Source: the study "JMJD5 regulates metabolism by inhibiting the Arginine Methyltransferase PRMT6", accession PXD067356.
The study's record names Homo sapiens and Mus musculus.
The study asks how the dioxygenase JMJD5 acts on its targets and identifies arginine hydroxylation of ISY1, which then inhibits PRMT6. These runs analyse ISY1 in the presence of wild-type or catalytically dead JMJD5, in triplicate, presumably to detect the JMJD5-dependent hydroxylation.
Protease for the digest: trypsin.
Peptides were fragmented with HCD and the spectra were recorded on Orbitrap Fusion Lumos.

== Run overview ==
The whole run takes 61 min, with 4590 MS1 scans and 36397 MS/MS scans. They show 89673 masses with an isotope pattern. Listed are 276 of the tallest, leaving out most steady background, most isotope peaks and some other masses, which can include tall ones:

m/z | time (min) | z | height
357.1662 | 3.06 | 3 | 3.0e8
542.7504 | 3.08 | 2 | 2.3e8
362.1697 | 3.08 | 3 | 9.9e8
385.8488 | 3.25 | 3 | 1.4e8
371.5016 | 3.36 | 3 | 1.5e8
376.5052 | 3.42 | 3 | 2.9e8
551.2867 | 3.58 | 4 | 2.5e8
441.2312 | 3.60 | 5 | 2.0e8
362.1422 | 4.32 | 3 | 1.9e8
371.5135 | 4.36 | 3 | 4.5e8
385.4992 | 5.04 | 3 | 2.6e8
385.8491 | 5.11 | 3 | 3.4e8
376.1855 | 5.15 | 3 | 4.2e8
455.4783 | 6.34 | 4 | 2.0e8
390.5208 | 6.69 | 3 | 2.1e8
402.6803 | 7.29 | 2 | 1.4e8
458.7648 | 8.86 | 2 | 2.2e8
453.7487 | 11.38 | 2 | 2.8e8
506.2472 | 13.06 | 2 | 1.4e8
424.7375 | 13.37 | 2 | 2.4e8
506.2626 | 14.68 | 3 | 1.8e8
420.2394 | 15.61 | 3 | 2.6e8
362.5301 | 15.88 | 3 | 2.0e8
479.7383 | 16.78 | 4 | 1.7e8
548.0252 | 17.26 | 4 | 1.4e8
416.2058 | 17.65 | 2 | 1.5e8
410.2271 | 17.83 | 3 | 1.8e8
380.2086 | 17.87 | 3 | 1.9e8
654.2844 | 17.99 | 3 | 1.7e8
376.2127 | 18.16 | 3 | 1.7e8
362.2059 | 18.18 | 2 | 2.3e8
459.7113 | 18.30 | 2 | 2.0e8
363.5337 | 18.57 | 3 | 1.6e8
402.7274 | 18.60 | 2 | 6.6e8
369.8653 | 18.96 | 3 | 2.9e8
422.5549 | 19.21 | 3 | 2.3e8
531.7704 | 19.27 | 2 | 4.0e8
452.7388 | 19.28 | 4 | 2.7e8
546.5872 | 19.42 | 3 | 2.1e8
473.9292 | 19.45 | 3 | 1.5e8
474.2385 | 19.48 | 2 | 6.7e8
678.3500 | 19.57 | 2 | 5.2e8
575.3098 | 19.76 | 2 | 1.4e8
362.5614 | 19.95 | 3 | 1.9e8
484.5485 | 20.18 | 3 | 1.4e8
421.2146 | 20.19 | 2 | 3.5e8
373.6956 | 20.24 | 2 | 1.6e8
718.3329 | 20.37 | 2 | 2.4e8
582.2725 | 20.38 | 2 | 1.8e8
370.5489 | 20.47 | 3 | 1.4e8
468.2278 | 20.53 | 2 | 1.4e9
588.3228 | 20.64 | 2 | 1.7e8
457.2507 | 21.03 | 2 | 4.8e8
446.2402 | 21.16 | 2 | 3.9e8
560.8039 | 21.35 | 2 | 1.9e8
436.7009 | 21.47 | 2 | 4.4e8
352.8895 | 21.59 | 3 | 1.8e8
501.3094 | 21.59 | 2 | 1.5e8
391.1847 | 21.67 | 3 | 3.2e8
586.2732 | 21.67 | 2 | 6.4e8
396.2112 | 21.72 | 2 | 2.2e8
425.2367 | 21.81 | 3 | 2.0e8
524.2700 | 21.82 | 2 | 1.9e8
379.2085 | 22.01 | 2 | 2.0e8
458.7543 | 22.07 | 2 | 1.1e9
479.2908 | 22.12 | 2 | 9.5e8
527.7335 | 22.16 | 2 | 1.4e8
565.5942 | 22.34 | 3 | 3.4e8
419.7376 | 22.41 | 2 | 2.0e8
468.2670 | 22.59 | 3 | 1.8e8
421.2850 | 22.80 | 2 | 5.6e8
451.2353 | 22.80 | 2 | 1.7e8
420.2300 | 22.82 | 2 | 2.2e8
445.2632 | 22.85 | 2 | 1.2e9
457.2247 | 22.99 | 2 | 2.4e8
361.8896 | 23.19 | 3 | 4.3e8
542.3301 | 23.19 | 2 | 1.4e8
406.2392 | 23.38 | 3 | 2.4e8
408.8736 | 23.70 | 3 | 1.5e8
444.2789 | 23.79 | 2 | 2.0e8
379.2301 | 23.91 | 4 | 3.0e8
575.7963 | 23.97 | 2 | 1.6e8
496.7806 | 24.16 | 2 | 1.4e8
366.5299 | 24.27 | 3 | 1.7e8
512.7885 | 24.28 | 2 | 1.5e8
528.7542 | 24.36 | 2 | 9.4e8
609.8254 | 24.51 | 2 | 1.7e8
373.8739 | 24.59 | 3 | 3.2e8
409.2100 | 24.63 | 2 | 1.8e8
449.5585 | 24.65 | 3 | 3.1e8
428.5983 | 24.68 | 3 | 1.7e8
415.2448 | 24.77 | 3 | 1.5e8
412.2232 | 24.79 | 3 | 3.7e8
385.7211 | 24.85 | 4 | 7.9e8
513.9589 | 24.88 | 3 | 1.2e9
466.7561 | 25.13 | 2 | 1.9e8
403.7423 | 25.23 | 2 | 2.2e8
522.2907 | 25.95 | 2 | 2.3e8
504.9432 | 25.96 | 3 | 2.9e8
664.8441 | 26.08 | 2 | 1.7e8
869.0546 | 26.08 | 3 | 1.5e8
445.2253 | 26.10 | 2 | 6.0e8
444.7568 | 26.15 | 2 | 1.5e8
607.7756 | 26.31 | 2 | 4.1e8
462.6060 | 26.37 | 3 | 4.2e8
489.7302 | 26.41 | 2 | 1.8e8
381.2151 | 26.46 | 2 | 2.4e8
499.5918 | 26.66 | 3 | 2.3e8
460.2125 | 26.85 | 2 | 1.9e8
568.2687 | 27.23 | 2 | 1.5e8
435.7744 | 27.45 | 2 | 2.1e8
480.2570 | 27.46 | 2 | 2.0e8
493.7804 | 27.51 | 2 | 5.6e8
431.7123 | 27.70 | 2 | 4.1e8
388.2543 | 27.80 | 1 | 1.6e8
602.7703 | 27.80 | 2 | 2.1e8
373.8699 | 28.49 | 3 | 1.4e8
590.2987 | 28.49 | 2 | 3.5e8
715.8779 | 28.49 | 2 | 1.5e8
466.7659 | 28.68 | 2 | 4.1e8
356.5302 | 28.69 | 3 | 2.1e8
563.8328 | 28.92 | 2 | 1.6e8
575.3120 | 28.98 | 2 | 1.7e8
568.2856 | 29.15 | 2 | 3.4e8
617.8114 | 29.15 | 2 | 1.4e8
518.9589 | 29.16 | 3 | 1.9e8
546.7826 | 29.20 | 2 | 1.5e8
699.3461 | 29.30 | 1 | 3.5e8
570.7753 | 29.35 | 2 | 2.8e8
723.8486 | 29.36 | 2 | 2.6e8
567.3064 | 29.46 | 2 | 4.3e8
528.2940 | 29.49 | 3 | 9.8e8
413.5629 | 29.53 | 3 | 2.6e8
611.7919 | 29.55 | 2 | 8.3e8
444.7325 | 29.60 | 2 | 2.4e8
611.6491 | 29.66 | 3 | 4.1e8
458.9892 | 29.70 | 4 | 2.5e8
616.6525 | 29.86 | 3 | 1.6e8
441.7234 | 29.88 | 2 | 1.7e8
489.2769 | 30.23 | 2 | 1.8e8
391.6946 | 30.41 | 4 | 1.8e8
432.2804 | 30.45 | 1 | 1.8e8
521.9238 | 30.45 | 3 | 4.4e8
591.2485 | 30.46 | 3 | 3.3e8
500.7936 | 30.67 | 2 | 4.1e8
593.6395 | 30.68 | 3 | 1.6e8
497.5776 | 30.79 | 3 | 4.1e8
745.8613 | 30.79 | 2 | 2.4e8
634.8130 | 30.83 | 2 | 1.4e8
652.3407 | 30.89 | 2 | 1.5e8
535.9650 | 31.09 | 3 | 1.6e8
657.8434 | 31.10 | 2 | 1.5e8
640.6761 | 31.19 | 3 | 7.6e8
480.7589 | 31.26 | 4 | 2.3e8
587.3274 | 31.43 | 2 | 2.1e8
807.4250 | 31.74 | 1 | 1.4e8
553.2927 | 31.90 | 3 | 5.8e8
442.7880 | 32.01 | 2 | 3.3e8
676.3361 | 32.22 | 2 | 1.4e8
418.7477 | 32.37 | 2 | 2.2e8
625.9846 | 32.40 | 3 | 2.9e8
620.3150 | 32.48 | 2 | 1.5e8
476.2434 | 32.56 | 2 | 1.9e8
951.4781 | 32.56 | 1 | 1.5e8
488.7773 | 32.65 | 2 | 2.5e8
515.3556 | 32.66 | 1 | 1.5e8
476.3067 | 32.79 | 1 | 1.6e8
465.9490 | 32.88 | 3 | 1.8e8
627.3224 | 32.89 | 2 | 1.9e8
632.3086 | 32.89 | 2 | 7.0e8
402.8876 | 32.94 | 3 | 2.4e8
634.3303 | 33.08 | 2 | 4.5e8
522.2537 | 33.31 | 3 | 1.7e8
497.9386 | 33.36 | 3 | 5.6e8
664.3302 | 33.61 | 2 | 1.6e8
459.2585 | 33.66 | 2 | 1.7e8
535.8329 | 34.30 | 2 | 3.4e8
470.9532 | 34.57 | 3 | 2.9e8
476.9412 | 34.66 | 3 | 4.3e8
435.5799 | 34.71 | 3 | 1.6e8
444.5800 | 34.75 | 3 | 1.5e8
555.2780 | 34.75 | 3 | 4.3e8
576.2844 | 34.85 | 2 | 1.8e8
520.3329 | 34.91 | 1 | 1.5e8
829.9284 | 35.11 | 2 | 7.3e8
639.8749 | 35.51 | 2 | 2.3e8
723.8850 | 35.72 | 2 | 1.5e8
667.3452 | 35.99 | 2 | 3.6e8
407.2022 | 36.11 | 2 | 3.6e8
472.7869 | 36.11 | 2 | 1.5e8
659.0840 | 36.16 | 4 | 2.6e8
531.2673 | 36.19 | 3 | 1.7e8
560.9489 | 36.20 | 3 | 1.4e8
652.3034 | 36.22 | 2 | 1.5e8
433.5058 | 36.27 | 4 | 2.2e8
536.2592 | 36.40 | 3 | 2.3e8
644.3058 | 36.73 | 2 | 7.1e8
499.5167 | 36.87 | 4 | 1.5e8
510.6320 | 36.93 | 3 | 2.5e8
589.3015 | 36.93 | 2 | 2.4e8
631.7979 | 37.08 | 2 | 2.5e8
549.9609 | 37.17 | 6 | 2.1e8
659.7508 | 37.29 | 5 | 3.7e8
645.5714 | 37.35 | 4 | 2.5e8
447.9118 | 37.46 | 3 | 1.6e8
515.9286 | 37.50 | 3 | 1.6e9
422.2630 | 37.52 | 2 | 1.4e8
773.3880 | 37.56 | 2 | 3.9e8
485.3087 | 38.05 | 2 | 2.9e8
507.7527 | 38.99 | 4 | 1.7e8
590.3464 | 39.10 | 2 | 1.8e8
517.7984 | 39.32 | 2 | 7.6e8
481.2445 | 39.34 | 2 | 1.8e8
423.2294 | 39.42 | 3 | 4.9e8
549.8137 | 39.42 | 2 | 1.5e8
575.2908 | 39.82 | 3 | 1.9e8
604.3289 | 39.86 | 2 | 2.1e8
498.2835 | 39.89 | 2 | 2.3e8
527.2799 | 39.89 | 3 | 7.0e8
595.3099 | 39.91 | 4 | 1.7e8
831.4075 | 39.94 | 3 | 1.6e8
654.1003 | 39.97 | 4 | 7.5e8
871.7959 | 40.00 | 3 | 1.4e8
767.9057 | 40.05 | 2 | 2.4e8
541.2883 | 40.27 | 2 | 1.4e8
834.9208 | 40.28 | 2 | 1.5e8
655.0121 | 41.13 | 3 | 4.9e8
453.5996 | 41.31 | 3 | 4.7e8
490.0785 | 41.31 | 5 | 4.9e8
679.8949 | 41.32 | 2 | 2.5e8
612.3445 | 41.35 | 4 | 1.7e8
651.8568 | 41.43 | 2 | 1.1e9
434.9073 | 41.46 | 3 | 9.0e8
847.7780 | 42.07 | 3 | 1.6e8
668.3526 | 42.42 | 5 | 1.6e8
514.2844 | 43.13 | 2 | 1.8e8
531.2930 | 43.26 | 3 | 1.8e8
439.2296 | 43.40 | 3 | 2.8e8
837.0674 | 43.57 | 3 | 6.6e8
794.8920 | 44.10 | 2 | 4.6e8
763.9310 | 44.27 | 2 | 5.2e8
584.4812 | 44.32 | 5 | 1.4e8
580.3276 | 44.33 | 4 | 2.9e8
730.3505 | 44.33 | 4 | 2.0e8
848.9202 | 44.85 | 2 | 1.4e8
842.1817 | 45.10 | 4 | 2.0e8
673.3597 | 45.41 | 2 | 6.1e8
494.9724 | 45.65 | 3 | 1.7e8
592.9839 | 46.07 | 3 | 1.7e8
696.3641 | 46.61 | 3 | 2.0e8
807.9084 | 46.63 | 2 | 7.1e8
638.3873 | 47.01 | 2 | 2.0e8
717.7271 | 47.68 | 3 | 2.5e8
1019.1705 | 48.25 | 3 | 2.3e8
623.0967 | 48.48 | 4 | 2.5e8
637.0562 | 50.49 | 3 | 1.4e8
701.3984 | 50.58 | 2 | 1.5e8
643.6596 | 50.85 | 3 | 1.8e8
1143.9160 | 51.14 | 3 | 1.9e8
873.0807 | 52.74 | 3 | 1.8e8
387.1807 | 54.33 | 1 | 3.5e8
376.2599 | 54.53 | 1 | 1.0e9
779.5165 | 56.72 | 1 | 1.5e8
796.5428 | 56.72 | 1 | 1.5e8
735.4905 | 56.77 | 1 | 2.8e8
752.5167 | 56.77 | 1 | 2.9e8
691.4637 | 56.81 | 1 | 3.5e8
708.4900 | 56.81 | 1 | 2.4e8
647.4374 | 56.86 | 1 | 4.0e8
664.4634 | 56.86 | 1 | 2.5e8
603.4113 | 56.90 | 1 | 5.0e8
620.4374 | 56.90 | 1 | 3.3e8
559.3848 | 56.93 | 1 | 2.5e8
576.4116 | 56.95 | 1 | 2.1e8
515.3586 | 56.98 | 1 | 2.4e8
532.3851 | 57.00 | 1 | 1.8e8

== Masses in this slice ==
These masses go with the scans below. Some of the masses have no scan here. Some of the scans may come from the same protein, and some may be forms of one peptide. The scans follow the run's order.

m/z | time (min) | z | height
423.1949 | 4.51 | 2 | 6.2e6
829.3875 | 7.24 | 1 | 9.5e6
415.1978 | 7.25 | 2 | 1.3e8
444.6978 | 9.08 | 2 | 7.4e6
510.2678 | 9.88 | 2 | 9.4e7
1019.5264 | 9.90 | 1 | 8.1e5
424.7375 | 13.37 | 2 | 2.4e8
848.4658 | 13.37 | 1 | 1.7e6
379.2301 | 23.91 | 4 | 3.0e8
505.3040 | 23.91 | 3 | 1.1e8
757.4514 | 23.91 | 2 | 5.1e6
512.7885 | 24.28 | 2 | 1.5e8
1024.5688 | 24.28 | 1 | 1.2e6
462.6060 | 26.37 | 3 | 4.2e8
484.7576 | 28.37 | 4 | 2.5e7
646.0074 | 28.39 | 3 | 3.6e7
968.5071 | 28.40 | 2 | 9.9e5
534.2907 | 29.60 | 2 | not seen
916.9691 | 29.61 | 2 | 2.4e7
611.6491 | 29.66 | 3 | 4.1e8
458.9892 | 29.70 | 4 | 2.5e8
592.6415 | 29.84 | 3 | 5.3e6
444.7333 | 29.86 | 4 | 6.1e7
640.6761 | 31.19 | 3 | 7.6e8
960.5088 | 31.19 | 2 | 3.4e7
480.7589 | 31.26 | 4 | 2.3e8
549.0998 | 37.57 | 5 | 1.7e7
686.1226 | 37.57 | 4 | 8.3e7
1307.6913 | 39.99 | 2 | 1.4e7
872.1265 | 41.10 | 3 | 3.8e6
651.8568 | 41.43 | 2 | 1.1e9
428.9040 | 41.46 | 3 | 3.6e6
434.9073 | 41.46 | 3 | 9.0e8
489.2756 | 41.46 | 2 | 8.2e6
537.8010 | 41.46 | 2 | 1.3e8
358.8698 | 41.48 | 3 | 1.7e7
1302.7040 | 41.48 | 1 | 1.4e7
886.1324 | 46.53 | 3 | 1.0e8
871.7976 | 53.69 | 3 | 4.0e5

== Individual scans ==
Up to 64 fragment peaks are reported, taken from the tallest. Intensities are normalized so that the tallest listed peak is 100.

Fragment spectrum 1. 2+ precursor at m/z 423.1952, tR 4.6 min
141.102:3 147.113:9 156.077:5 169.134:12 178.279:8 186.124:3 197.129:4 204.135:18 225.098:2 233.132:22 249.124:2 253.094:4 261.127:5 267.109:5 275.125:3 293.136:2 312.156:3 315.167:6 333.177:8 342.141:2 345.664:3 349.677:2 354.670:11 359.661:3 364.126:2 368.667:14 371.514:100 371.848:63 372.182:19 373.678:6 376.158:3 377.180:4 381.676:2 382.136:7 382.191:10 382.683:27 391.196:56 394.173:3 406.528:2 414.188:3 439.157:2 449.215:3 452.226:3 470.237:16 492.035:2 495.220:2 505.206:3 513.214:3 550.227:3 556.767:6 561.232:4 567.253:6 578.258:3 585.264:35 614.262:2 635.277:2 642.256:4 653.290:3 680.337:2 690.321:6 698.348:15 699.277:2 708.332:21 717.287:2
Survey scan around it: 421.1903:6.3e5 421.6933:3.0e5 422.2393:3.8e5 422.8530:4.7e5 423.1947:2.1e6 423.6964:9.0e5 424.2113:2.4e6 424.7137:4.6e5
Ion assignments: 391.196 is precursor-64^2; 585.264 is y5; 233.132 is a2; 204.135 is y2; 470.237 is y4; 698.348 is y6; 147.113 is y1; 333.177 is y3; 382.136 is int DHE; 315.167 is y3-18; 567.253 is y5-18; 261.127 is b2; 642.256 is b5; 197.129 is b2-64; 376.158 is b3; 449.215 is b4-64; 312.156 is b3-64; 452.226 is y4-18; 578.258 is b5-64; 513.214 is b4; 186.124 is y2-18; 414.188 is precursor-18^2; 635.277 is b6-64; 699.277 is b6; 349.677 is y6^2; 439.157 is int DHEG; 293.136 is y5^2; 495.220 is int LDHE; 680.337 is y6-18; 614.262 is a5; 364.126 is int DHE-18
Shortlist: {"M(ox)LDHEGK": 0.99}

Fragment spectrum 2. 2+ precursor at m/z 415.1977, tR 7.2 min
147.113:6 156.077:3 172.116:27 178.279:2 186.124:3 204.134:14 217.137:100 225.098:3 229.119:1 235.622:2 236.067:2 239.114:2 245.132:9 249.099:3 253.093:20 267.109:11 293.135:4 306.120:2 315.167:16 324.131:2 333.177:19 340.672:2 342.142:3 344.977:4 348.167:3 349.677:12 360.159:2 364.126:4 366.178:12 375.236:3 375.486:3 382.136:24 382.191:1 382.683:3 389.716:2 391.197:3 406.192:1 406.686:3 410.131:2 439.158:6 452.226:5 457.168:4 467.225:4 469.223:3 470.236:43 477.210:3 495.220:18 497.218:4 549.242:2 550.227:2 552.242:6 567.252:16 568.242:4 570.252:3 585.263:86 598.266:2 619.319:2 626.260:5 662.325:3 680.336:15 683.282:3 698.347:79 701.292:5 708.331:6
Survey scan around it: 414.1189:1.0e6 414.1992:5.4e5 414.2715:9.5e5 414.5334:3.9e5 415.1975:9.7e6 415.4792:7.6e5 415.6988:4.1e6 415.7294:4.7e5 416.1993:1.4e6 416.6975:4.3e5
Against scan 1, the neutral mass is about 16.00 Da lighter. Recurring here: that scan's y1, y2, y3, y4, y5, y5^2, y6 and y6^2. Shifted by that mass: that scan's b2 to 245.132, b3 to 360.159, b4 to 497.218, b5 to 626.260, b6 to 683.282.
Ion assignments: 217.137 is a2; 585.263 is y5; 698.347 is y6; 470.236 is y4; 382.136 is int DHE; 253.093 is int DH; 333.177 is y3; 495.220 is int LDHE; 567.252 is y5-18; 315.167 is y3-18; 680.336 is y6-18; 204.134 is y2; 366.178 is int LDH; 349.677 is y6^2; 267.109 is int HE; 245.132 is b2; 439.158 is int DHEG; 147.113 is y1; 626.260 is b5; 452.226 is y4-18; 497.218 is b4; 364.126 is int DHE-18; 568.242 is y5-17; 293.135 is y5^2; 469.223 is a4; 342.142 is b6^2; 406.686 is precursor-17^2; 225.098 is int DH-28; 683.282 is b6; 186.124 is y2-18; 249.099 is int HE-18; 340.672 is y6-18^2; 360.159 is b3; 598.266 is a5; 235.622 is y4^2; 239.114 is int HE-28; 306.120 is int HEG-18; 324.131 is int HEG; 229.119 is int LD; 406.192 is precursor-18^2
Shortlist: {"MLDHEGK": 0.99}

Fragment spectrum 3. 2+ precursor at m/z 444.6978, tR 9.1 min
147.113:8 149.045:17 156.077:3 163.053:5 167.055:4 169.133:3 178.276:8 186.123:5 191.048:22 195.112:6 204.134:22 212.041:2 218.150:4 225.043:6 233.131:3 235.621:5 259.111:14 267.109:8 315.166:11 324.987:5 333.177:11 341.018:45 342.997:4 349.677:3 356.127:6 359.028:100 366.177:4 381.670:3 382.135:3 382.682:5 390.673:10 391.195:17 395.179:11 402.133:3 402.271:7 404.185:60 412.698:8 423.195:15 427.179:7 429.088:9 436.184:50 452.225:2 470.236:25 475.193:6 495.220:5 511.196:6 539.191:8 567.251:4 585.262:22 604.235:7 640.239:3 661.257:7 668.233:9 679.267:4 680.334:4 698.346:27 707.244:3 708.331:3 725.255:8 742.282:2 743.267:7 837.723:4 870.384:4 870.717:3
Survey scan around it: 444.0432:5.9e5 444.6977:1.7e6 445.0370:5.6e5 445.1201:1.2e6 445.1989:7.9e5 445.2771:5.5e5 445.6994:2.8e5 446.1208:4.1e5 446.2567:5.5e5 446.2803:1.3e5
Relative to scan 1, this peptide measures about 43.01 Da heavier. Shared peaks include scan 1's y1, y2, y3, y4, y5, y6 and y6^2. Shifted by that mass: scan 1's b6 to 742.282.
Ion assignments: 436.184 is precursor-17^2; 698.346 is y6; 470.236 is y4; 191.048 is b1; 585.262 is y5; 204.134 is y2; 333.177 is y3; 315.166 is y3-18; 412.698 is precursor-64^2; 147.113 is y1; 235.621 is y4^2; 495.220 is int LDHE; 163.053 is a1; 186.123 is y2-18; 680.334 is y6-18; 567.251 is y5-18; 366.177 is int LDH; 349.677 is y6^2; 382.135 is int DHE; 742.282 is b6; 452.225 is y4-18
Shortlist: {"(carb)-M(ox)LDHEGK": 0.90}

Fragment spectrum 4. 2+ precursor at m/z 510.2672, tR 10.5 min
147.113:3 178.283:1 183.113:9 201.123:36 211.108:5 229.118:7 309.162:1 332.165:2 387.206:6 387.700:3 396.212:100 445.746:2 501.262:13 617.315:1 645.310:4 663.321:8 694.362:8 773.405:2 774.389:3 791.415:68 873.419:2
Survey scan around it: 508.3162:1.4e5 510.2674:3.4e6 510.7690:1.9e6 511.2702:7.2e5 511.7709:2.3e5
Ion assignments: 396.212 is y7^2; 791.415 is y7; 201.123 is a2; 501.262 is precursor-18^2; 694.362 is y6; 229.118 is b2; 211.108 is b2-18; 645.310 is int PGNRGY; 387.700 is y7-17^2; 774.389 is y7-17; 147.113 is y1; 445.746 is y8^2; 873.419 is b8
Shortlist: {"EVPGNRGYK": 0.99}

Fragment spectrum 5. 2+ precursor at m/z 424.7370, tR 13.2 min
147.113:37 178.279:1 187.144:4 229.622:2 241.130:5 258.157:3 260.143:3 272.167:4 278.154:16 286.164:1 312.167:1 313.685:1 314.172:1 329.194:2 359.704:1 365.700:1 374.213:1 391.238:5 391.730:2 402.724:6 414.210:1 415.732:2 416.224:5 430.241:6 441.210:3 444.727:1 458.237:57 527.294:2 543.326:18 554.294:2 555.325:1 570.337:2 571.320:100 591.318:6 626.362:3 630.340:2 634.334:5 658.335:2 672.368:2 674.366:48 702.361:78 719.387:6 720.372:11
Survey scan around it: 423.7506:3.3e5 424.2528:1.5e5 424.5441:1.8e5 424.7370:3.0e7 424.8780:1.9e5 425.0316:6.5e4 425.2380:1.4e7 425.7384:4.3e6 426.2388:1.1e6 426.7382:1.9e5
Ion assignments: 571.320 is b5; 702.361 is b6; 458.237 is b4; 674.366 is a6; 147.113 is y1; 543.326 is a5; 278.154 is y2; 430.241 is a4; 591.318 is y5; 391.238 is y3; 416.224 is precursor-17^2; 241.130 is b2-17; 441.210 is b4-17; 258.157 is b2; 260.143 is y2-18; 554.294 is b5-17; 229.622 is b4^2; 415.732 is precursor-18^2; 329.194 is b3; 374.213 is y6^2; 314.172 is int AEL; 286.164 is b5^2; 312.167 is b3-17; 365.700 is y6-17^2
Shortlist: {"TRAELMK": 0.99}

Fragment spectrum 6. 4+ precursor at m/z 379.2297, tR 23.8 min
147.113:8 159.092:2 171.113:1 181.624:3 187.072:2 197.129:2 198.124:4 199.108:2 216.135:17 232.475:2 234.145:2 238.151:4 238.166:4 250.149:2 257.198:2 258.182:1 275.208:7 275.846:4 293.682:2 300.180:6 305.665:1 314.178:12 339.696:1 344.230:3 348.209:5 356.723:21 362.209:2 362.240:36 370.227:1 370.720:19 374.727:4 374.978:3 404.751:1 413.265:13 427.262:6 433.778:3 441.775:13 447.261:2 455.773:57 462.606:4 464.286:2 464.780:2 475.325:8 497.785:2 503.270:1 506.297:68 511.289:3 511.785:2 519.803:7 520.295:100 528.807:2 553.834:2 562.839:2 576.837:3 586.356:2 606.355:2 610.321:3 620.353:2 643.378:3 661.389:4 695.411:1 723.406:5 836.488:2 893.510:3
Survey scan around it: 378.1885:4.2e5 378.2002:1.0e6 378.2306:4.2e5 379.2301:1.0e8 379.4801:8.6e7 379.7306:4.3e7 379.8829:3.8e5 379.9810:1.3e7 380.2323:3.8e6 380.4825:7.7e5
Ion assignments: 520.295 is b8^2; 455.773 is b7^2; 362.240 is y3; 370.720 is b5^2; 216.135 is int SK; 314.178 is b4^2; 475.325 is y4; 147.113 is y1; 275.208 is y2; 427.262 is b6^2; 723.406 is b5-17; 238.166 is y4^2; 374.727 is precursor-18^4; 661.389 is y6; 198.124 is int SK-18; 181.624 is y3^2; 511.289 is b8-18^2; 893.510 is b7-17; 344.230 is y3-18; 374.978 is precursor-17^4; 576.837 is b9^2; 610.321 is b4-17; 643.378 is y6-18; 293.682 is y5-18^2; 511.785 is b8-17^2; 250.149 is b3^2; 836.488 is b6-17; 187.072 is int GE; 447.261 is b7-17^2; 620.353 is b10^2; 362.209 is b5-17^2; 257.198 is y2-18; 159.092 is imm(W); 258.182 is y2-17; 305.665 is b4-17^2; 171.113 is int IG
Shortlist: {"WRRQIIGEISKK": 0.99}

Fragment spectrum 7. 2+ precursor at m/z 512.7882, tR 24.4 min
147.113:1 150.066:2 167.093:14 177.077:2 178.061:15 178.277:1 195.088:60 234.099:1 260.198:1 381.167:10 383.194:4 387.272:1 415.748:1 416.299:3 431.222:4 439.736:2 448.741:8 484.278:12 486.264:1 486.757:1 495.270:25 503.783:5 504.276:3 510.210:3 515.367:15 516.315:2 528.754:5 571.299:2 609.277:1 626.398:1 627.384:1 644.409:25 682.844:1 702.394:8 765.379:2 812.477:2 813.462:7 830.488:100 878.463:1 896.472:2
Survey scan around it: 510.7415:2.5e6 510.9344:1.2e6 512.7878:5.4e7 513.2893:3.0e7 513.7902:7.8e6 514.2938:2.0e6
Ion assignments: 830.488 is y6; 195.088 is b2; 644.409 is y5; 515.367 is y4; 167.093 is a2; 484.278 is y7^2; 381.167 is b3; 813.462 is y6-17; 503.783 is precursor-18^2; 383.194 is b6^2; 431.222 is b7-17^2; 504.276 is precursor-17^2; 510.210 is b4; 416.299 is y3; 812.477 is y6-18; 439.736 is b7^2; 765.379 is b6; 177.077 is b2-18; 571.299 is int WEVR; 415.748 is y6^2; 147.113 is y1; 878.463 is b7; 626.398 is y5-18; 627.384 is y5-17; 609.277 is b5; 260.198 is y2
Shortlist: {"GHWEVRIK": 0.99}

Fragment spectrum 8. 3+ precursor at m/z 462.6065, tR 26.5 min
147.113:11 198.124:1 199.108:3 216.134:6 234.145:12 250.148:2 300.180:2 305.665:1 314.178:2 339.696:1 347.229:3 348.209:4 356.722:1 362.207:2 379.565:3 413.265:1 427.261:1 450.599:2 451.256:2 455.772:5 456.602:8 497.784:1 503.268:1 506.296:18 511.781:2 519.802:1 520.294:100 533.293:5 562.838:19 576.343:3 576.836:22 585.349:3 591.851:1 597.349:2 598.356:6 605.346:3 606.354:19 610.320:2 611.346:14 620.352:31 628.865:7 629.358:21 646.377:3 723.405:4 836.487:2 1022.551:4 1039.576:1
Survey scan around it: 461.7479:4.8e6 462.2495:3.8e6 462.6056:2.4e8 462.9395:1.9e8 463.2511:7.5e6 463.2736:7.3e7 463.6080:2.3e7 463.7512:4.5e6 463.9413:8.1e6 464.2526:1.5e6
Compared with scan 6, the neutral mass is about 128.09 Da lighter. Recurring here: scan 6's b3^2, b4^2, b6^2, b7^2, b8^2, b9^2, b10^2 and y1. Moved by the same mass: that scan's y3 to 234.145 (y2 here), y4 to 347.229 (y3 here), y6 to 533.293 (y5 here).
Ion assignments: 520.294 is b8^2; 620.352 is b10^2; 576.836 is b9^2; 611.346 is b10-18^2; 234.145 is y2; 147.113 is y1; 456.602 is precursor-18^3; 216.134 is y2-18; 533.293 is y5; 455.772 is b7^2; 1022.551 is b8-17; 723.405 is b5-17; 347.229 is y3; 646.377 is y6; 610.320 is b4-17; 511.781 is b8-17^2; 314.178 is b4^2; 250.148 is b3^2; 836.487 is b6-17; 362.207 is b5-17^2; 427.261 is b6^2; 1039.576 is b8; 591.851 is y10-17^2; 305.665 is b4-17^2
Shortlist: {"WRRQIIGEISK": 0.99}

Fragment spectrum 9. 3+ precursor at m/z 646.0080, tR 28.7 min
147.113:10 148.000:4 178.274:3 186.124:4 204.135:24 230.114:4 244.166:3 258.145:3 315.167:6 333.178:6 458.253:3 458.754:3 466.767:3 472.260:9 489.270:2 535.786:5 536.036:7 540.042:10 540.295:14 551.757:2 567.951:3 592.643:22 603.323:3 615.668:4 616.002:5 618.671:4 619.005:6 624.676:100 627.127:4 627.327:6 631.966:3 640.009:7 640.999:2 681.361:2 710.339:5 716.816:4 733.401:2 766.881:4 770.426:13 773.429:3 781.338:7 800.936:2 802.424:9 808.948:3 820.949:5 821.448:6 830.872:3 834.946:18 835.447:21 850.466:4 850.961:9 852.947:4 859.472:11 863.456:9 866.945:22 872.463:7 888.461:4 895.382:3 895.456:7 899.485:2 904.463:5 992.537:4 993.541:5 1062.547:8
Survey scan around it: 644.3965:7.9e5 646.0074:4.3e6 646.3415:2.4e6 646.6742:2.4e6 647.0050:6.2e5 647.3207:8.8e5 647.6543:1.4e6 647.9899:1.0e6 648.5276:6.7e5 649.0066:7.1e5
Ion assignments: 624.676 is precursor-64^3; 204.135 is y2; 866.945 is b15^2; 859.472 is y15^2; 147.113 is y1; 802.424 is b14^2; 850.961 is y15-17^2; 895.456 is b16^2; 640.009 is precursor-18^3; 315.167 is y3-18; 333.178 is y3; 186.124 is y2-18; 850.466 is y15-18^2; 808.948 is y14^2; 773.429 is y13^2; 603.323 is y10^2; 681.361 is b12^2
Shortlist: {"AM(ox)TALARFRQAQLEEGK": 0.99}

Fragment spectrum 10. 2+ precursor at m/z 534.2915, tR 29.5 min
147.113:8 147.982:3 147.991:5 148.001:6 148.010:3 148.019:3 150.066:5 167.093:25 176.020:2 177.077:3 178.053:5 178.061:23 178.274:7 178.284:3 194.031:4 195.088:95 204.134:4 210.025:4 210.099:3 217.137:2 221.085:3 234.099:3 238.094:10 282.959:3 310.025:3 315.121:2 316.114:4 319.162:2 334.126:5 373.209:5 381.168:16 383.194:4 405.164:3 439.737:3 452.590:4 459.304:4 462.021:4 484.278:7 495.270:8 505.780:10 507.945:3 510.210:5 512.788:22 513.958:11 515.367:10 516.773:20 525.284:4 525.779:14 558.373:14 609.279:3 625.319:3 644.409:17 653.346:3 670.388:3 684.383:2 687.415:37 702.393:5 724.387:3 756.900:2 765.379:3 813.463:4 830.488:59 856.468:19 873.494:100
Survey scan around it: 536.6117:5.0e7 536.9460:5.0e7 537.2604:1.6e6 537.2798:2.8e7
Ion assignments: no ion series assigned
Shortlist: no confident match

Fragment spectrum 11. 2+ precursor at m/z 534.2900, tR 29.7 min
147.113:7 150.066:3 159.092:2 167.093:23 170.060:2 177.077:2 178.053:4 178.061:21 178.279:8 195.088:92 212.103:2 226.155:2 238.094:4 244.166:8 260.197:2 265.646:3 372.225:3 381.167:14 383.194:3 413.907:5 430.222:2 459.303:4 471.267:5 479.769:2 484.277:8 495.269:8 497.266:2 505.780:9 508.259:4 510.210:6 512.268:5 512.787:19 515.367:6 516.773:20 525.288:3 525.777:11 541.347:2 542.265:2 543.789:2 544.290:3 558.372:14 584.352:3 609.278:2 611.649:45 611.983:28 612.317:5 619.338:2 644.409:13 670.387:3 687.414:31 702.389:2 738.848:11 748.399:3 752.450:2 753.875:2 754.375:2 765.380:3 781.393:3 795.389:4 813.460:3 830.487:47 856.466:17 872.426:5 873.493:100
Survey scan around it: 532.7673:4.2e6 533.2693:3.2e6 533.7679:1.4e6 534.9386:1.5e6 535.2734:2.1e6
Ion assignments: no ion series assigned
Shortlist: not identified

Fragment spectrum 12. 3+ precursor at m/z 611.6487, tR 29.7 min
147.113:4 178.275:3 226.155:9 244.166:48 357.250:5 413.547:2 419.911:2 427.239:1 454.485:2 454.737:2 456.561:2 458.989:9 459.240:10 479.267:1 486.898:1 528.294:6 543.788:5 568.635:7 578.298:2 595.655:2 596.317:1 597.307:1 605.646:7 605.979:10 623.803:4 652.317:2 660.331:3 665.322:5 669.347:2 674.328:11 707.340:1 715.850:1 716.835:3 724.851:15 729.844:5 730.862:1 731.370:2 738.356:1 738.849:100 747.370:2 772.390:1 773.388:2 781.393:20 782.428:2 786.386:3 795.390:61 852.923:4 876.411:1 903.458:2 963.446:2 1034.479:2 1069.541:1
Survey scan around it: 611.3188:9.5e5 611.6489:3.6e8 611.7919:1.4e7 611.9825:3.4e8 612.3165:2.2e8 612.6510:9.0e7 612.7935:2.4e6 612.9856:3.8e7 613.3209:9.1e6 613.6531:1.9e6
Ion assignments: 738.849 is b12^2; 795.390 is b13^2; 244.166 is y2; 674.328 is b11^2; 605.979 is precursor-17^3; 226.155 is y2-18; 605.646 is precursor-18^3; 568.635 is y14^3; 729.844 is b12-18^2; 357.250 is y3; 543.788 is b9^2; 665.322 is b11-18^2; 147.113 is y1; 623.803 is b10^2; 786.386 is b13-18^2; 963.446 is y8; 747.370 is y6; 669.347 is b5-17; 1034.479 is y9; 782.428 is b6-17; 479.267 is b8^2; 1069.541 is b9-17; 876.411 is y7; 427.239 is b7-17^2
Shortlist: {"ERRPFLASEC(cam)TELPK": 0.99}

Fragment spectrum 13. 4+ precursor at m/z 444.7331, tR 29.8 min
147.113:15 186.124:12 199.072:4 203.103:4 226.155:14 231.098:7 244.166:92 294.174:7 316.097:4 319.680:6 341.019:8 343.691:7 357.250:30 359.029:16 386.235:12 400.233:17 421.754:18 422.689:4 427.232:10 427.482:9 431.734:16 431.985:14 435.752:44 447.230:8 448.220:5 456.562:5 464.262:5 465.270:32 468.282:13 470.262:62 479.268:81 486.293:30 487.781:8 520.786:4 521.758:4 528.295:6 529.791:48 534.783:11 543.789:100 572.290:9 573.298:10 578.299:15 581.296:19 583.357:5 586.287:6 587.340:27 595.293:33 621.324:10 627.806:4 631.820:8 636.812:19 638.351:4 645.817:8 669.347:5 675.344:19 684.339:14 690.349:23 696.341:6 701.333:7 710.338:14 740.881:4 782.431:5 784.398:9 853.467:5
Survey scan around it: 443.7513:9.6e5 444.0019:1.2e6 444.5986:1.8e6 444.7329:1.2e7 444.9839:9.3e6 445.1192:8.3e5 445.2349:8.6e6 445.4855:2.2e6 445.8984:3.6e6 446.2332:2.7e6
Against scan 12, the neutral mass is about 57.02 Da lighter. The peaks in common include that scan's b8^2, b9^2, y1, y2 and y3. Moved by the same mass, divided by the ion's charge: scan 12's b10^2 to 595.293, b11^2 to 645.817, b12^2 to 710.338, y6 to 690.349.
Ion assignments: 543.789 is b9^2; 244.166 is y2; 479.268 is b8^2; 470.262 is b8-18^2; 435.752 is b7^2; 595.293 is b10^2; 486.293 is y4; 357.250 is y3; 587.340 is y5; 690.349 is y6; 636.812 is b11-18^2; 400.233 is b6^2; 147.113 is y1; 226.155 is y2-18; 710.338 is b12^2; 468.282 is y4-18; 534.783 is b9-18^2; 645.817 is b11^2; 343.691 is b5^2; 231.098 is int TE; 701.333 is b12-18^2; 294.174 is y5^2; 586.287 is b10-18^2; 669.347 is b5-17; 782.431 is b6-17; 853.467 is b7-17; 203.103 is int TE-28
Shortlist: {"ERRPFLASECTELPK": 0.99}

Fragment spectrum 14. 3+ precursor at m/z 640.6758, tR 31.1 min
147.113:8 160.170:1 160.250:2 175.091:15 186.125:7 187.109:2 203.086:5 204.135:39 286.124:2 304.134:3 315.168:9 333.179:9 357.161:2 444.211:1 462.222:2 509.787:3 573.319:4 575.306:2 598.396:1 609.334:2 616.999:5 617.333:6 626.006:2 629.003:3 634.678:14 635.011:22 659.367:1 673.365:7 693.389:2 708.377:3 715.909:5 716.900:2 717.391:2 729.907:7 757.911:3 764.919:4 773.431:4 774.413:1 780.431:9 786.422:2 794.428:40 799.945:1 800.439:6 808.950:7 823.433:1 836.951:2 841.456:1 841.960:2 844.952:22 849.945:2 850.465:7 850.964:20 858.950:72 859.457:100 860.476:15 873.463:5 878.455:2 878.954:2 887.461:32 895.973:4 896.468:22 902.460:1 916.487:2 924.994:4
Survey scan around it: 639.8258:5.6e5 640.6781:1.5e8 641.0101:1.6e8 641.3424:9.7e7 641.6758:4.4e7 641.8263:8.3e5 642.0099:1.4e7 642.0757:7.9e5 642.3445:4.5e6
Compared with scan 9, this peptide measures about 16.00 Da lighter. Recurring here: scan 9's y1, y2, y3, y13^2 and y14^2. Moved by the same mass, divided by the ion's charge: scan 9's b12^2 to 673.365, b14^2 to 794.428, b15^2 to 858.950, b16^2 to 887.461.
Ion assignments: 859.457 is b15^2 iso1; 858.950 is b15^2; 794.428 is b14^2; 204.135 is y2; 887.461 is b16^2; 635.011 is precursor-18^3 iso1; 850.964 is y15-17^2; 175.091 is a2; 634.678 is precursor-18^3; 333.179 is y3; 315.168 is y3-18; 147.113 is y1; 186.125 is y2-18; 673.365 is b12^2; 850.465 is y15-18^2; 808.950 is y14^2; 729.907 is b13^2; 617.333 is y16^3 iso1; 800.439 is y14-17^2; 203.086 is b2; 616.999 is y16^3; 764.919 is y13-17^2; 924.994 is y16^2; 773.431 is y13^2; 573.319 is y15^3; 708.377 is y12-17^2; 509.787 is b9^2; 304.134 is b3; 187.109 is y2-17; 878.954 is b16-17^2; 916.487 is y16-17^2; 357.161 is b4-18; 462.222 is y4; 878.455 is b16-18^2; 286.124 is b3-18; 849.945 is b15-18^2; 575.306 is y5; 609.334 is b11^2; 444.211 is y4-18; 902.460 is y8; 799.945 is y14-18^2
Shortlist: {"AMTALARFRQAQLEEGK": 0.99}

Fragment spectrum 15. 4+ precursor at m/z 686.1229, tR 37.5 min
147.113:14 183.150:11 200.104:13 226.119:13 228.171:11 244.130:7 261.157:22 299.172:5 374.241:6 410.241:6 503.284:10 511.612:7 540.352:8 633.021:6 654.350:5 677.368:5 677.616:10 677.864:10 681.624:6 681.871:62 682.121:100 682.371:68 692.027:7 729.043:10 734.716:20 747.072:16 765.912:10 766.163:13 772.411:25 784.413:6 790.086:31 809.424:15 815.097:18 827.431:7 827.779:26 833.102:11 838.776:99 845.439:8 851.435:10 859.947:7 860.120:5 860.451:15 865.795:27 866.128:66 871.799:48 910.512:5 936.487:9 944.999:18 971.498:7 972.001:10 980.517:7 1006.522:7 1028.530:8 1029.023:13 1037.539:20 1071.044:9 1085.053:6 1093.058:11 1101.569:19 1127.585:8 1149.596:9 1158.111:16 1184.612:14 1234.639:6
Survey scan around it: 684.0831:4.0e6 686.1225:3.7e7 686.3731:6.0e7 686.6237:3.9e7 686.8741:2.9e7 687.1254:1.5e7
Ion assignments: 682.121 is precursor-17^4 iso1; 838.776 is y22^3; 682.371 is precursor-17^4 iso2; 866.128 is b23^3 iso1; 681.871 is precursor-17^4; 871.799 is y23^3; 790.086 is b21^3; 865.795 is b23^3; 827.779 is b22^3; 772.411 is y20^3; 261.157 is y2; 1037.539 is y18^2; 734.716 is y19^3; 1101.569 is y19^2; 815.097 is y21^3; 944.999 is y16^2; 747.072 is b20^3; 1158.111 is y20^2; 147.113 is y1; 200.104 is int AQ; 1029.023 is y18-17^2; 228.171 is b2; 1093.058 is y19-17^2; 503.284 is y4; 851.435 is y14-17^2; 972.001 is y17-17^2; 936.487 is y16-17^2; 1149.596 is y20-17^2; 540.352 is b5; 1028.530 is y18-18^2; 845.439 is y7; 980.517 is y17^2; 511.612 is y12^3; 244.130 is y2-17; 692.027 is y18^3; 827.431 is y7-18; 859.947 is y14^2; 410.241 is b4-17; 633.021 is b17^3; 681.624 is precursor-18^4; 374.241 is y3; 299.172 is int VAQ; 910.512 is b9
Shortlist: {"KVAQIQNAGLGEFRIRDLNDEINK": 0.99}

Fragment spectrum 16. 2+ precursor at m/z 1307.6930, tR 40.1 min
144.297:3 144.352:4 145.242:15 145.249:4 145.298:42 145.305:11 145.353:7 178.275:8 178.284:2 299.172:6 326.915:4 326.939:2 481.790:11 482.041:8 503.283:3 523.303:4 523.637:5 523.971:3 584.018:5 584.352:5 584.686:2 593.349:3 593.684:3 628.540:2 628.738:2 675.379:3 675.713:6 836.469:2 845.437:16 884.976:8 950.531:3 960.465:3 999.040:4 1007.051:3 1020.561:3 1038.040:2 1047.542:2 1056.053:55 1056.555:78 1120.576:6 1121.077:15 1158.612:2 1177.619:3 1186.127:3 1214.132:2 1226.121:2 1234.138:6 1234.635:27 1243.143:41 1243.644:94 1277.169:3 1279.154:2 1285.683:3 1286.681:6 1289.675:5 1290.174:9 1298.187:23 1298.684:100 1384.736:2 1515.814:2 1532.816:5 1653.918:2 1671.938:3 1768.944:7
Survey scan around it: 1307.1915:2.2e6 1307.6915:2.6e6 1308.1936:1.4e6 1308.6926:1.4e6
Ion assignments: 1298.684 is precursor-17^2; 1056.555 is b19^2 iso1; 1056.053 is b19^2; 1234.635 is b22^2 iso1; 1298.187 is precursor-18^2; 845.437 is y7; 1121.077 is b20^2 iso1; 884.976 is b16^2; 1768.944 is b16; 1120.576 is b20^2; 299.172 is b3; 1234.138 is b22^2; 1532.816 is y12; 503.283 is y4; 960.465 is y8; 1047.542 is b19-17^2; 1653.918 is b15; 1384.736 is b13
Shortlist: {"VAQIQNAGLGEFRIRDLNDEINK selected as M+1": 0.90}

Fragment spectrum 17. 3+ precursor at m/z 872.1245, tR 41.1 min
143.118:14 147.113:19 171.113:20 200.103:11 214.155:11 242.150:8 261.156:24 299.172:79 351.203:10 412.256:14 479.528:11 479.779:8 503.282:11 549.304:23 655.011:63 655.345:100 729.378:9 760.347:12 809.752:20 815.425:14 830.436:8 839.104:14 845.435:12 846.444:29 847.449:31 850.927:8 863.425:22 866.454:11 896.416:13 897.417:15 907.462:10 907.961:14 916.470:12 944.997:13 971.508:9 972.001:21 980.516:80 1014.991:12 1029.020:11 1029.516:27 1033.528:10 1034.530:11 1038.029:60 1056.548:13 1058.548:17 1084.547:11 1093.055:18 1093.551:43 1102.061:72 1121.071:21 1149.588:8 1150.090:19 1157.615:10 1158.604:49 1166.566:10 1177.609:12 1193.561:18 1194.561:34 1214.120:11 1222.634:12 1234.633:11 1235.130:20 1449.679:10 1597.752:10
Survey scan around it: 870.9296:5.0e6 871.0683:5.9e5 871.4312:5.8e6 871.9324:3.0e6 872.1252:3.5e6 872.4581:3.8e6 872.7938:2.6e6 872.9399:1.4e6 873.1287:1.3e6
Relative to scan 15, the neutral mass is about 127.11 Da lighter. Recurring here: scan 15's y1, y2, y4, y7, y16^2 and y17^2. Shifted by that mass, divided by the ion's charge: scan 15's y19^2 to 1038.029 (y18^2 here).
Ion assignments: 655.345 is b6; 980.516 is y17^2; 299.172 is b3; 1102.061 is y19^2; 1038.029 is y18^2; 1158.604 is y20^2; 1093.551 is y19-17^2; 1029.516 is y18-17^2; 261.156 is y2; 1121.071 is b20^2; 972.001 is y17-17^2; 171.113 is b2; 1235.130 is b22^2 iso1; 1150.090 is y20-17^2; 147.113 is y1; 1093.055 is y19-18^2; 839.104 is y22^3; 815.425 is y21^3; 143.118 is a2; 412.256 is b4; 944.997 is y16^2; 1056.548 is b19^2; 845.435 is y7; 1177.609 is b21^2; 1222.634 is y21^2; 1234.633 is b22^2; 200.103 is int AQ; 1214.120 is y21-17^2; 866.454 is precursor-17^3; 503.282 is y4; 1029.020 is y18-18^2; 214.155 is int QI-28; 971.508 is y17-18^2; 242.150 is int QI; 1149.588 is y20-18^2
Shortlist: {"VAQIQN(deam)AGLGEFRIRDLNDEINK": 0.99}

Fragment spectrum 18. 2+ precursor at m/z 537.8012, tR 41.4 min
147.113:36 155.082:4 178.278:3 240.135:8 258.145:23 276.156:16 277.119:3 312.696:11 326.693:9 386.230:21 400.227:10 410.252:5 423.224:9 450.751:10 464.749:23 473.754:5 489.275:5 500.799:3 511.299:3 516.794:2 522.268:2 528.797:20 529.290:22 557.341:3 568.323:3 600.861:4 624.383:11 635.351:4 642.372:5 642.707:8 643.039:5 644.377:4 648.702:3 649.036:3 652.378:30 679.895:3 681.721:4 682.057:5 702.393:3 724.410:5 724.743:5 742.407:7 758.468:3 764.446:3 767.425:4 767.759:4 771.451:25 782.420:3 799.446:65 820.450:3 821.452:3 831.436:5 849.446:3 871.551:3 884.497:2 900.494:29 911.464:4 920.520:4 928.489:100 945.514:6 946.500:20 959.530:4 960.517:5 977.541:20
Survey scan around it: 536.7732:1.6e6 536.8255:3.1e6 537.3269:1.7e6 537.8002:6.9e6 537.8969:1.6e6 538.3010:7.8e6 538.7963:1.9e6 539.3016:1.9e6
Ion assignments: 928.489 is b8; 799.446 is b7; 147.113 is y1; 652.378 is b6; 900.494 is a8; 771.451 is a7; 258.145 is y2-18; 464.749 is b8^2; 529.290 is precursor-17^2; 528.797 is precursor-18^2; 977.541 is y8; 276.156 is y2; 624.383 is a6; 400.227 is b7^2; 423.224 is y3; 326.693 is b6^2; 489.275 is y8^2; 410.252 is b4; 960.517 is y8-17; 959.530 is y8-18; 635.351 is b6-17; 920.520 is y7; 155.082 is b2; 911.464 is b8-17; 782.420 is b7-17; 821.452 is y6; 277.119 is int FE; 522.268 is b5-17
Shortlist: {"PGVRELFEK": 0.99}

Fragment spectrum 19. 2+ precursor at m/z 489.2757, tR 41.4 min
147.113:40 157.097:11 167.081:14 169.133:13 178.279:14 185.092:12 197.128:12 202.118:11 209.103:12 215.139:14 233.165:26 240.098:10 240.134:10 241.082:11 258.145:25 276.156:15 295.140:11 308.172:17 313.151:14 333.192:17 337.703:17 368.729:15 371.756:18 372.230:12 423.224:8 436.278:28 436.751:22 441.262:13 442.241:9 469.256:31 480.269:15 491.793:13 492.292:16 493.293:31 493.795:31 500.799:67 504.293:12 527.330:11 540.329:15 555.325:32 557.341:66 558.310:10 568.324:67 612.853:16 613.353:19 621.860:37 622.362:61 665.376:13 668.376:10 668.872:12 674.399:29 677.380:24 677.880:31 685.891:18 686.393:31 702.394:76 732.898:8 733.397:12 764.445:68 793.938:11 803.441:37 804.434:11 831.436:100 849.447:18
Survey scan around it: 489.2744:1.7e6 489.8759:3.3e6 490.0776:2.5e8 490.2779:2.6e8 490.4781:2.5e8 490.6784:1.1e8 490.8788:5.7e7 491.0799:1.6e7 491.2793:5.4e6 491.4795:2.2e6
Relative to scan 18, this peptide measures about 97.05 Da lighter. The two peak together, so the shorter may have broken off the longer in the ion source. Recurring here: that scan's y1, y2 and y3. Moved by the same mass: that scan's b6 to 555.325 (b5 here), b7 to 702.394 (b6 here), b8 to 831.436 (b7 here).
Ion assignments: 831.436 is b7; 702.394 is b6; 147.113 is y1; 803.441 is y6-18; 555.325 is b5; 674.399 is a6; 258.145 is y2-18; 276.156 is y2; 480.269 is precursor-18^2; 157.097 is b2; 527.330 is a5; 442.241 is b4; 423.224 is y3
Shortlist: {"GVRELFEK": 0.98}

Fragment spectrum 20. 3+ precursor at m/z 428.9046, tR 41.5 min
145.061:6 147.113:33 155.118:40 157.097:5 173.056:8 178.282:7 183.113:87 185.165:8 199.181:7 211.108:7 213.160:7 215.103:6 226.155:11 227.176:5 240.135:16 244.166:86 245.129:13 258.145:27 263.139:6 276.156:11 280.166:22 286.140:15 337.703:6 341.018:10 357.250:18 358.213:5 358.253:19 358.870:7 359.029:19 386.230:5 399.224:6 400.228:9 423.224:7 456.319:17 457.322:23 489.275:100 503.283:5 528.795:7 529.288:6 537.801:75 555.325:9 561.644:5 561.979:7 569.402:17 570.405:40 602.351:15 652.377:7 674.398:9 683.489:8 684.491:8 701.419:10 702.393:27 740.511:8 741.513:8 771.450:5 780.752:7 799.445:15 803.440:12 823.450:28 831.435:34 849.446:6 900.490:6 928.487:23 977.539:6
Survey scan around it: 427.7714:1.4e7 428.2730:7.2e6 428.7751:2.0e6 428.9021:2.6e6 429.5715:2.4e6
Compared with scan 18, the neutral mass is about 210.10 Da heavier. The two peak together, so the shorter may have broken off the longer in the ion source. The peaks in common include that scan's y1, y2, y3, y8 and y8^2.
Ion assignments: 489.275 is y8^2; 183.113 is a2; 537.801 is y9^2; 147.113 is y1; 258.145 is y2-18; 280.166 is a3; 803.440 is y6-18; 276.156 is y2; 358.870 is y9^3; 528.795 is y9-18^2; 652.377 is int PGVREL; 423.224 is y3; 211.108 is b2; 977.539 is y8; 529.288 is y9-17^2
Shortlist: {"D(-h2o)LPGVRELFEK": 0.85}

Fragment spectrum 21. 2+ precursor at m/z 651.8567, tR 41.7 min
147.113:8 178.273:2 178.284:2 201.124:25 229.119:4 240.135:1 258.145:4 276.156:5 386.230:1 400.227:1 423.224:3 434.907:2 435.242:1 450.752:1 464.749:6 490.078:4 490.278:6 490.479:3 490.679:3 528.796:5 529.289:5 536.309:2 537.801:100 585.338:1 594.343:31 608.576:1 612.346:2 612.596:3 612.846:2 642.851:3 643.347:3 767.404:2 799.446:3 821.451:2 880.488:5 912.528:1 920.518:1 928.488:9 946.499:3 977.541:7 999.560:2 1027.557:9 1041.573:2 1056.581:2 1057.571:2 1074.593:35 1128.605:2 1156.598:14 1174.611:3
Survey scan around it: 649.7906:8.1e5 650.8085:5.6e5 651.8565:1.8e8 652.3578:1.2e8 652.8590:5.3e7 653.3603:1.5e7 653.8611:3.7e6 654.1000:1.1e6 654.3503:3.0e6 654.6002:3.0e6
Against scan 20, this peptide measures about 18.01 Da heavier. Recurring here: that scan's y1, y2, y3, y8 and y9^2. Moved by the same mass: that scan's b2 to 229.119.
Ion assignments: 537.801 is y9^2; 1074.593 is y9; 594.343 is y10^2; 201.124 is a2; 1156.598 is b10; 1027.557 is b9; 147.113 is y1; 977.541 is y8; 529.289 is y9-17^2; 276.156 is y2; 528.796 is y9-18^2; 880.488 is b8; 229.119 is b2; 258.145 is y2-18; 643.347 is precursor-17^2; 642.851 is precursor-18^2; 423.224 is y3; 821.451 is y6; 767.404 is b7; 1057.571 is y9-17; 1056.581 is y9-18; 1128.605 is a10; 999.560 is a9; 536.309 is y4; 585.338 is y10-18^2; 920.518 is y7
Shortlist: {"DLPGVRELFEK": 0.99}

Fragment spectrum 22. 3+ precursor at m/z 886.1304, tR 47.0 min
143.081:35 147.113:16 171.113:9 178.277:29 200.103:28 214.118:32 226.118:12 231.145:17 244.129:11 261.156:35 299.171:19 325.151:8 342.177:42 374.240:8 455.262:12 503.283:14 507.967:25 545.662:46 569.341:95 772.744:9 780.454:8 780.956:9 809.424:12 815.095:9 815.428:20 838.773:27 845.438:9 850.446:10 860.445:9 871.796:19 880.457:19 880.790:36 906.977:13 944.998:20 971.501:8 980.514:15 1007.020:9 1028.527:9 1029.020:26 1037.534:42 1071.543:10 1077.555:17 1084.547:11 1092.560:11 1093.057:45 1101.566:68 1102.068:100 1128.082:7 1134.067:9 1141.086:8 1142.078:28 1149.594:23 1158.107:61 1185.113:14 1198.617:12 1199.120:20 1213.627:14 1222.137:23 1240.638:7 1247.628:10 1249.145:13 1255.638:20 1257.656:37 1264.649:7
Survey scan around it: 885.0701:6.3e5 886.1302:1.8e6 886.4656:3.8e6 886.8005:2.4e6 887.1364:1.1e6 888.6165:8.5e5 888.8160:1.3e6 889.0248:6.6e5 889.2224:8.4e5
Compared with scan 17, this peptide measures about 42.02 Da heavier. Shared peaks include scan 17's y1, y2, y4, y7, y16^2 and y17^2. Moved by the same mass, divided by the ion's charge: that scan's b19^2 to 1077.555, b20^2 to 1142.078, b21^2 to 1198.617, b22^2 to 1255.638.
Ion assignments: 1102.068 is y19^2 iso1; 1101.566 is y19^2; 1158.107 is y20^2; 1093.057 is y19-17^2; 342.177 is b3; 1037.534 is y18^2; 1257.656 is y22^2; 880.790 is precursor-17^3 iso1; 143.081 is b1; 261.156 is y2; 214.118 is b2; 1142.078 is b20^2; 200.103 is int AQ; 838.773 is y22^3; 1029.020 is y18-17^2; 1149.594 is y20-17^2; 1222.137 is y21^2; 815.428 is y21^3 iso1; 1199.120 is b21^2 iso1; 944.998 is y16^2; 1255.638 is b22^2; 299.171 is int AGLG; 880.457 is precursor-17^3; 1077.555 is b19^2; 147.113 is y1; 980.514 is y17^2; 1213.627 is y21-17^2; 503.283 is y4; 1249.145 is y22-17^2; 1198.617 is b21^2; 455.262 is b4; 244.129 is y2-17; 1092.560 is y19-18^2; 845.438 is y7; 815.095 is y21^3; 1028.527 is y18-18^2; 171.113 is int GL; 374.240 is y3; 971.501 is y17-18^2; 325.151 is b3-17
Shortlist: {"(carb)-VAQIQNAGLGEFRIRDLNDEINK": 0.80}

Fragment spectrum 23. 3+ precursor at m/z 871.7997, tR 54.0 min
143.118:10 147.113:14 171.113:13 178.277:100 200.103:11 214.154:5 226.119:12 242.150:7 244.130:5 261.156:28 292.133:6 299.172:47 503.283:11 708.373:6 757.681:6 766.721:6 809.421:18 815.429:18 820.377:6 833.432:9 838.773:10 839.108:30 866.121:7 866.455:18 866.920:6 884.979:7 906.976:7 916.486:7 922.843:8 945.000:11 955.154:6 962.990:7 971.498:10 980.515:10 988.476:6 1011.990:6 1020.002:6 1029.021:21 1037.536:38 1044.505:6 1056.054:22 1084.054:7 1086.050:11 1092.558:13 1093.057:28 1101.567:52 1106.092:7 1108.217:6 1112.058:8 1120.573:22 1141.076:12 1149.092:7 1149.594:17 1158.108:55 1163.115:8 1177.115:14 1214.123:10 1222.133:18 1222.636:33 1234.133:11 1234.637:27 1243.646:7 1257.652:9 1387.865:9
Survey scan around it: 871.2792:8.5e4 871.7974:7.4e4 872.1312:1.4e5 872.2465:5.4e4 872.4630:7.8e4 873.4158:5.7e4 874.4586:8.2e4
Compared with scan 17, the neutral mass is about 0.97 Da lighter. Shared peaks include that scan's b2, b3, y1, y2, y4, y16^2 and y17^2. Moved by the same mass, divided by the ion's charge: that scan's b19^2 to 1056.054, b20^2 to 1120.573, b21^2 to 1177.115, b22^2 to 1234.133, y18^2 to 1037.536.
Ion assignments: 1158.108 is y20^2; 1101.567 is y19^2; 299.172 is b3; 1037.536 is y18^2; 1222.636 is y21^2 iso1; 1093.057 is y19-17^2; 261.156 is y2; 1234.637 is b22^2 iso1; 1120.573 is b20^2; 1056.054 is b19^2; 1029.021 is y18-17^2; 1222.133 is y21^2; 866.455 is precursor-17^3 iso1; 1149.594 is y20-17^2; 1177.115 is b21^2; 147.113 is y1; 1092.558 is y19-18^2; 171.113 is b2; 200.103 is int AQ; 1234.133 is b22^2; 945.000 is y16^2; 503.283 is y4; 143.118 is a2; 838.773 is y22^3; 980.515 is y17^2; 1257.652 is y22^2; 1112.058 is b20-17^2; 866.121 is precursor-17^3; 884.979 is b16^2; 916.486 is y15^2; 242.150 is int QI; 708.373 is b7-17; 244.130 is y2-17; 214.154 is int QI-28
Shortlist: {"VAQIQNAGLGEFRIRDLNDEINK": 0.99}

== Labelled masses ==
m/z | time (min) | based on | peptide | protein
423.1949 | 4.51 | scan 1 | M(ox)LDHEGK | ISY1
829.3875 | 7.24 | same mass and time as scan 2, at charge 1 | MLDHEGK | ISY1
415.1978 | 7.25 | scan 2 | MLDHEGK | ISY1
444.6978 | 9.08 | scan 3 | (carb)-M(ox)LDHEGK | ISY1
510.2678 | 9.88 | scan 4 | EVPGNRGYK | ISY1
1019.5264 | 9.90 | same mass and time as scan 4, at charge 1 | EVPGNRGYK | ISY1
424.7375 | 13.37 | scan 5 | TRAELMK | ISY1
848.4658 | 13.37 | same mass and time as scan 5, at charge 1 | TRAELMK | ISY1
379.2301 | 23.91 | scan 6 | WRRQIIGEISKK | ISY1
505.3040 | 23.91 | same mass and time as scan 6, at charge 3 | WRRQIIGEISKK | ISY1
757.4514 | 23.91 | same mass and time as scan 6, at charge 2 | WRRQIIGEISKK | ISY1
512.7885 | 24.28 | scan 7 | GHWEVRIK | ISY1
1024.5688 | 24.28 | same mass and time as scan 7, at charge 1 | GHWEVRIK | ISY1
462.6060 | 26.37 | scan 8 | WRRQIIGEISK | ISY1
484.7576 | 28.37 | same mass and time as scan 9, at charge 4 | AM(ox)TALARFRQAQLEEGK | ISY1
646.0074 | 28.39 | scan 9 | AM(ox)TALARFRQAQLEEGK | ISY1
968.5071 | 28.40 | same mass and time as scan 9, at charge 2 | AM(ox)TALARFRQAQLEEGK | ISY1
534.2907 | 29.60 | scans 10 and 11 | unknown | -
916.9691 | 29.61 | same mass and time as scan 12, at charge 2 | ERRPFLASEC(cam)TELPK | ISY1
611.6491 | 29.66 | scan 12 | ERRPFLASEC(cam)TELPK | ISY1
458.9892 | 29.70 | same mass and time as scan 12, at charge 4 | ERRPFLASEC(cam)TELPK | ISY1
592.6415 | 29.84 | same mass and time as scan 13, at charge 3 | ERRPFLASECTELPK | ISY1
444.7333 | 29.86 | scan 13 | ERRPFLASECTELPK | ISY1
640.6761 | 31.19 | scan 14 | AMTALARFRQAQLEEGK | ISY1
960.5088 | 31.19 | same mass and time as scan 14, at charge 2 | AMTALARFRQAQLEEGK | ISY1
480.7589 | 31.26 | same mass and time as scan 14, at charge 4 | AMTALARFRQAQLEEGK | ISY1
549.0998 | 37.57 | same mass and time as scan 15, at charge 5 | KVAQIQNAGLGEFRIRDLNDEINK | ISY1
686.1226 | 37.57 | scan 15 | KVAQIQNAGLGEFRIRDLNDEINK | ISY1
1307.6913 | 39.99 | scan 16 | VAQIQNAGLGEFRIRDLNDEINK selected as M+1 | ISY1
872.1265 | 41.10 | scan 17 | VAQIQN(deam)AGLGEFRIRDLNDEINK | ISY1
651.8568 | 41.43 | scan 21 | DLPGVRELFEK | ISY1
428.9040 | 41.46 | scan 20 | D(-h2o)LPGVRELFEK | ISY1
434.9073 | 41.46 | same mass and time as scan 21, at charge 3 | DLPGVRELFEK | ISY1
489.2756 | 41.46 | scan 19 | GVRELFEK | ISY1
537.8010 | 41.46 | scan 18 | PGVRELFEK | ISY1
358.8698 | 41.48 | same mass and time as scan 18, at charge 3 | PGVRELFEK | ISY1
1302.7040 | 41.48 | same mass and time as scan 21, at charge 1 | DLPGVRELFEK | ISY1
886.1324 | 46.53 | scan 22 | (carb)-VAQIQNAGLGEFRIRDLNDEINK (uncertain) | ISY1, if the peptide is right
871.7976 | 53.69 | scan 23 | VAQIQNAGLGEFRIRDLNDEINK | ISY1

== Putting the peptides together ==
- Scans 1, 2, 3, 4, 5, 6, 7, 8, 9, 12, 13, 14, 15, 16, 17, 18, 19, 20, 21 and 23: 13 peptides of Pre-mRNA-splicing factor ISY1 homolog (ISY1, Q9ULR0). These scans cover residues 8-24, 27-41, 45-79, 85-92, 106-121, 128-138 and 147-153 of its 285 residues. Scan 22 may belong here too.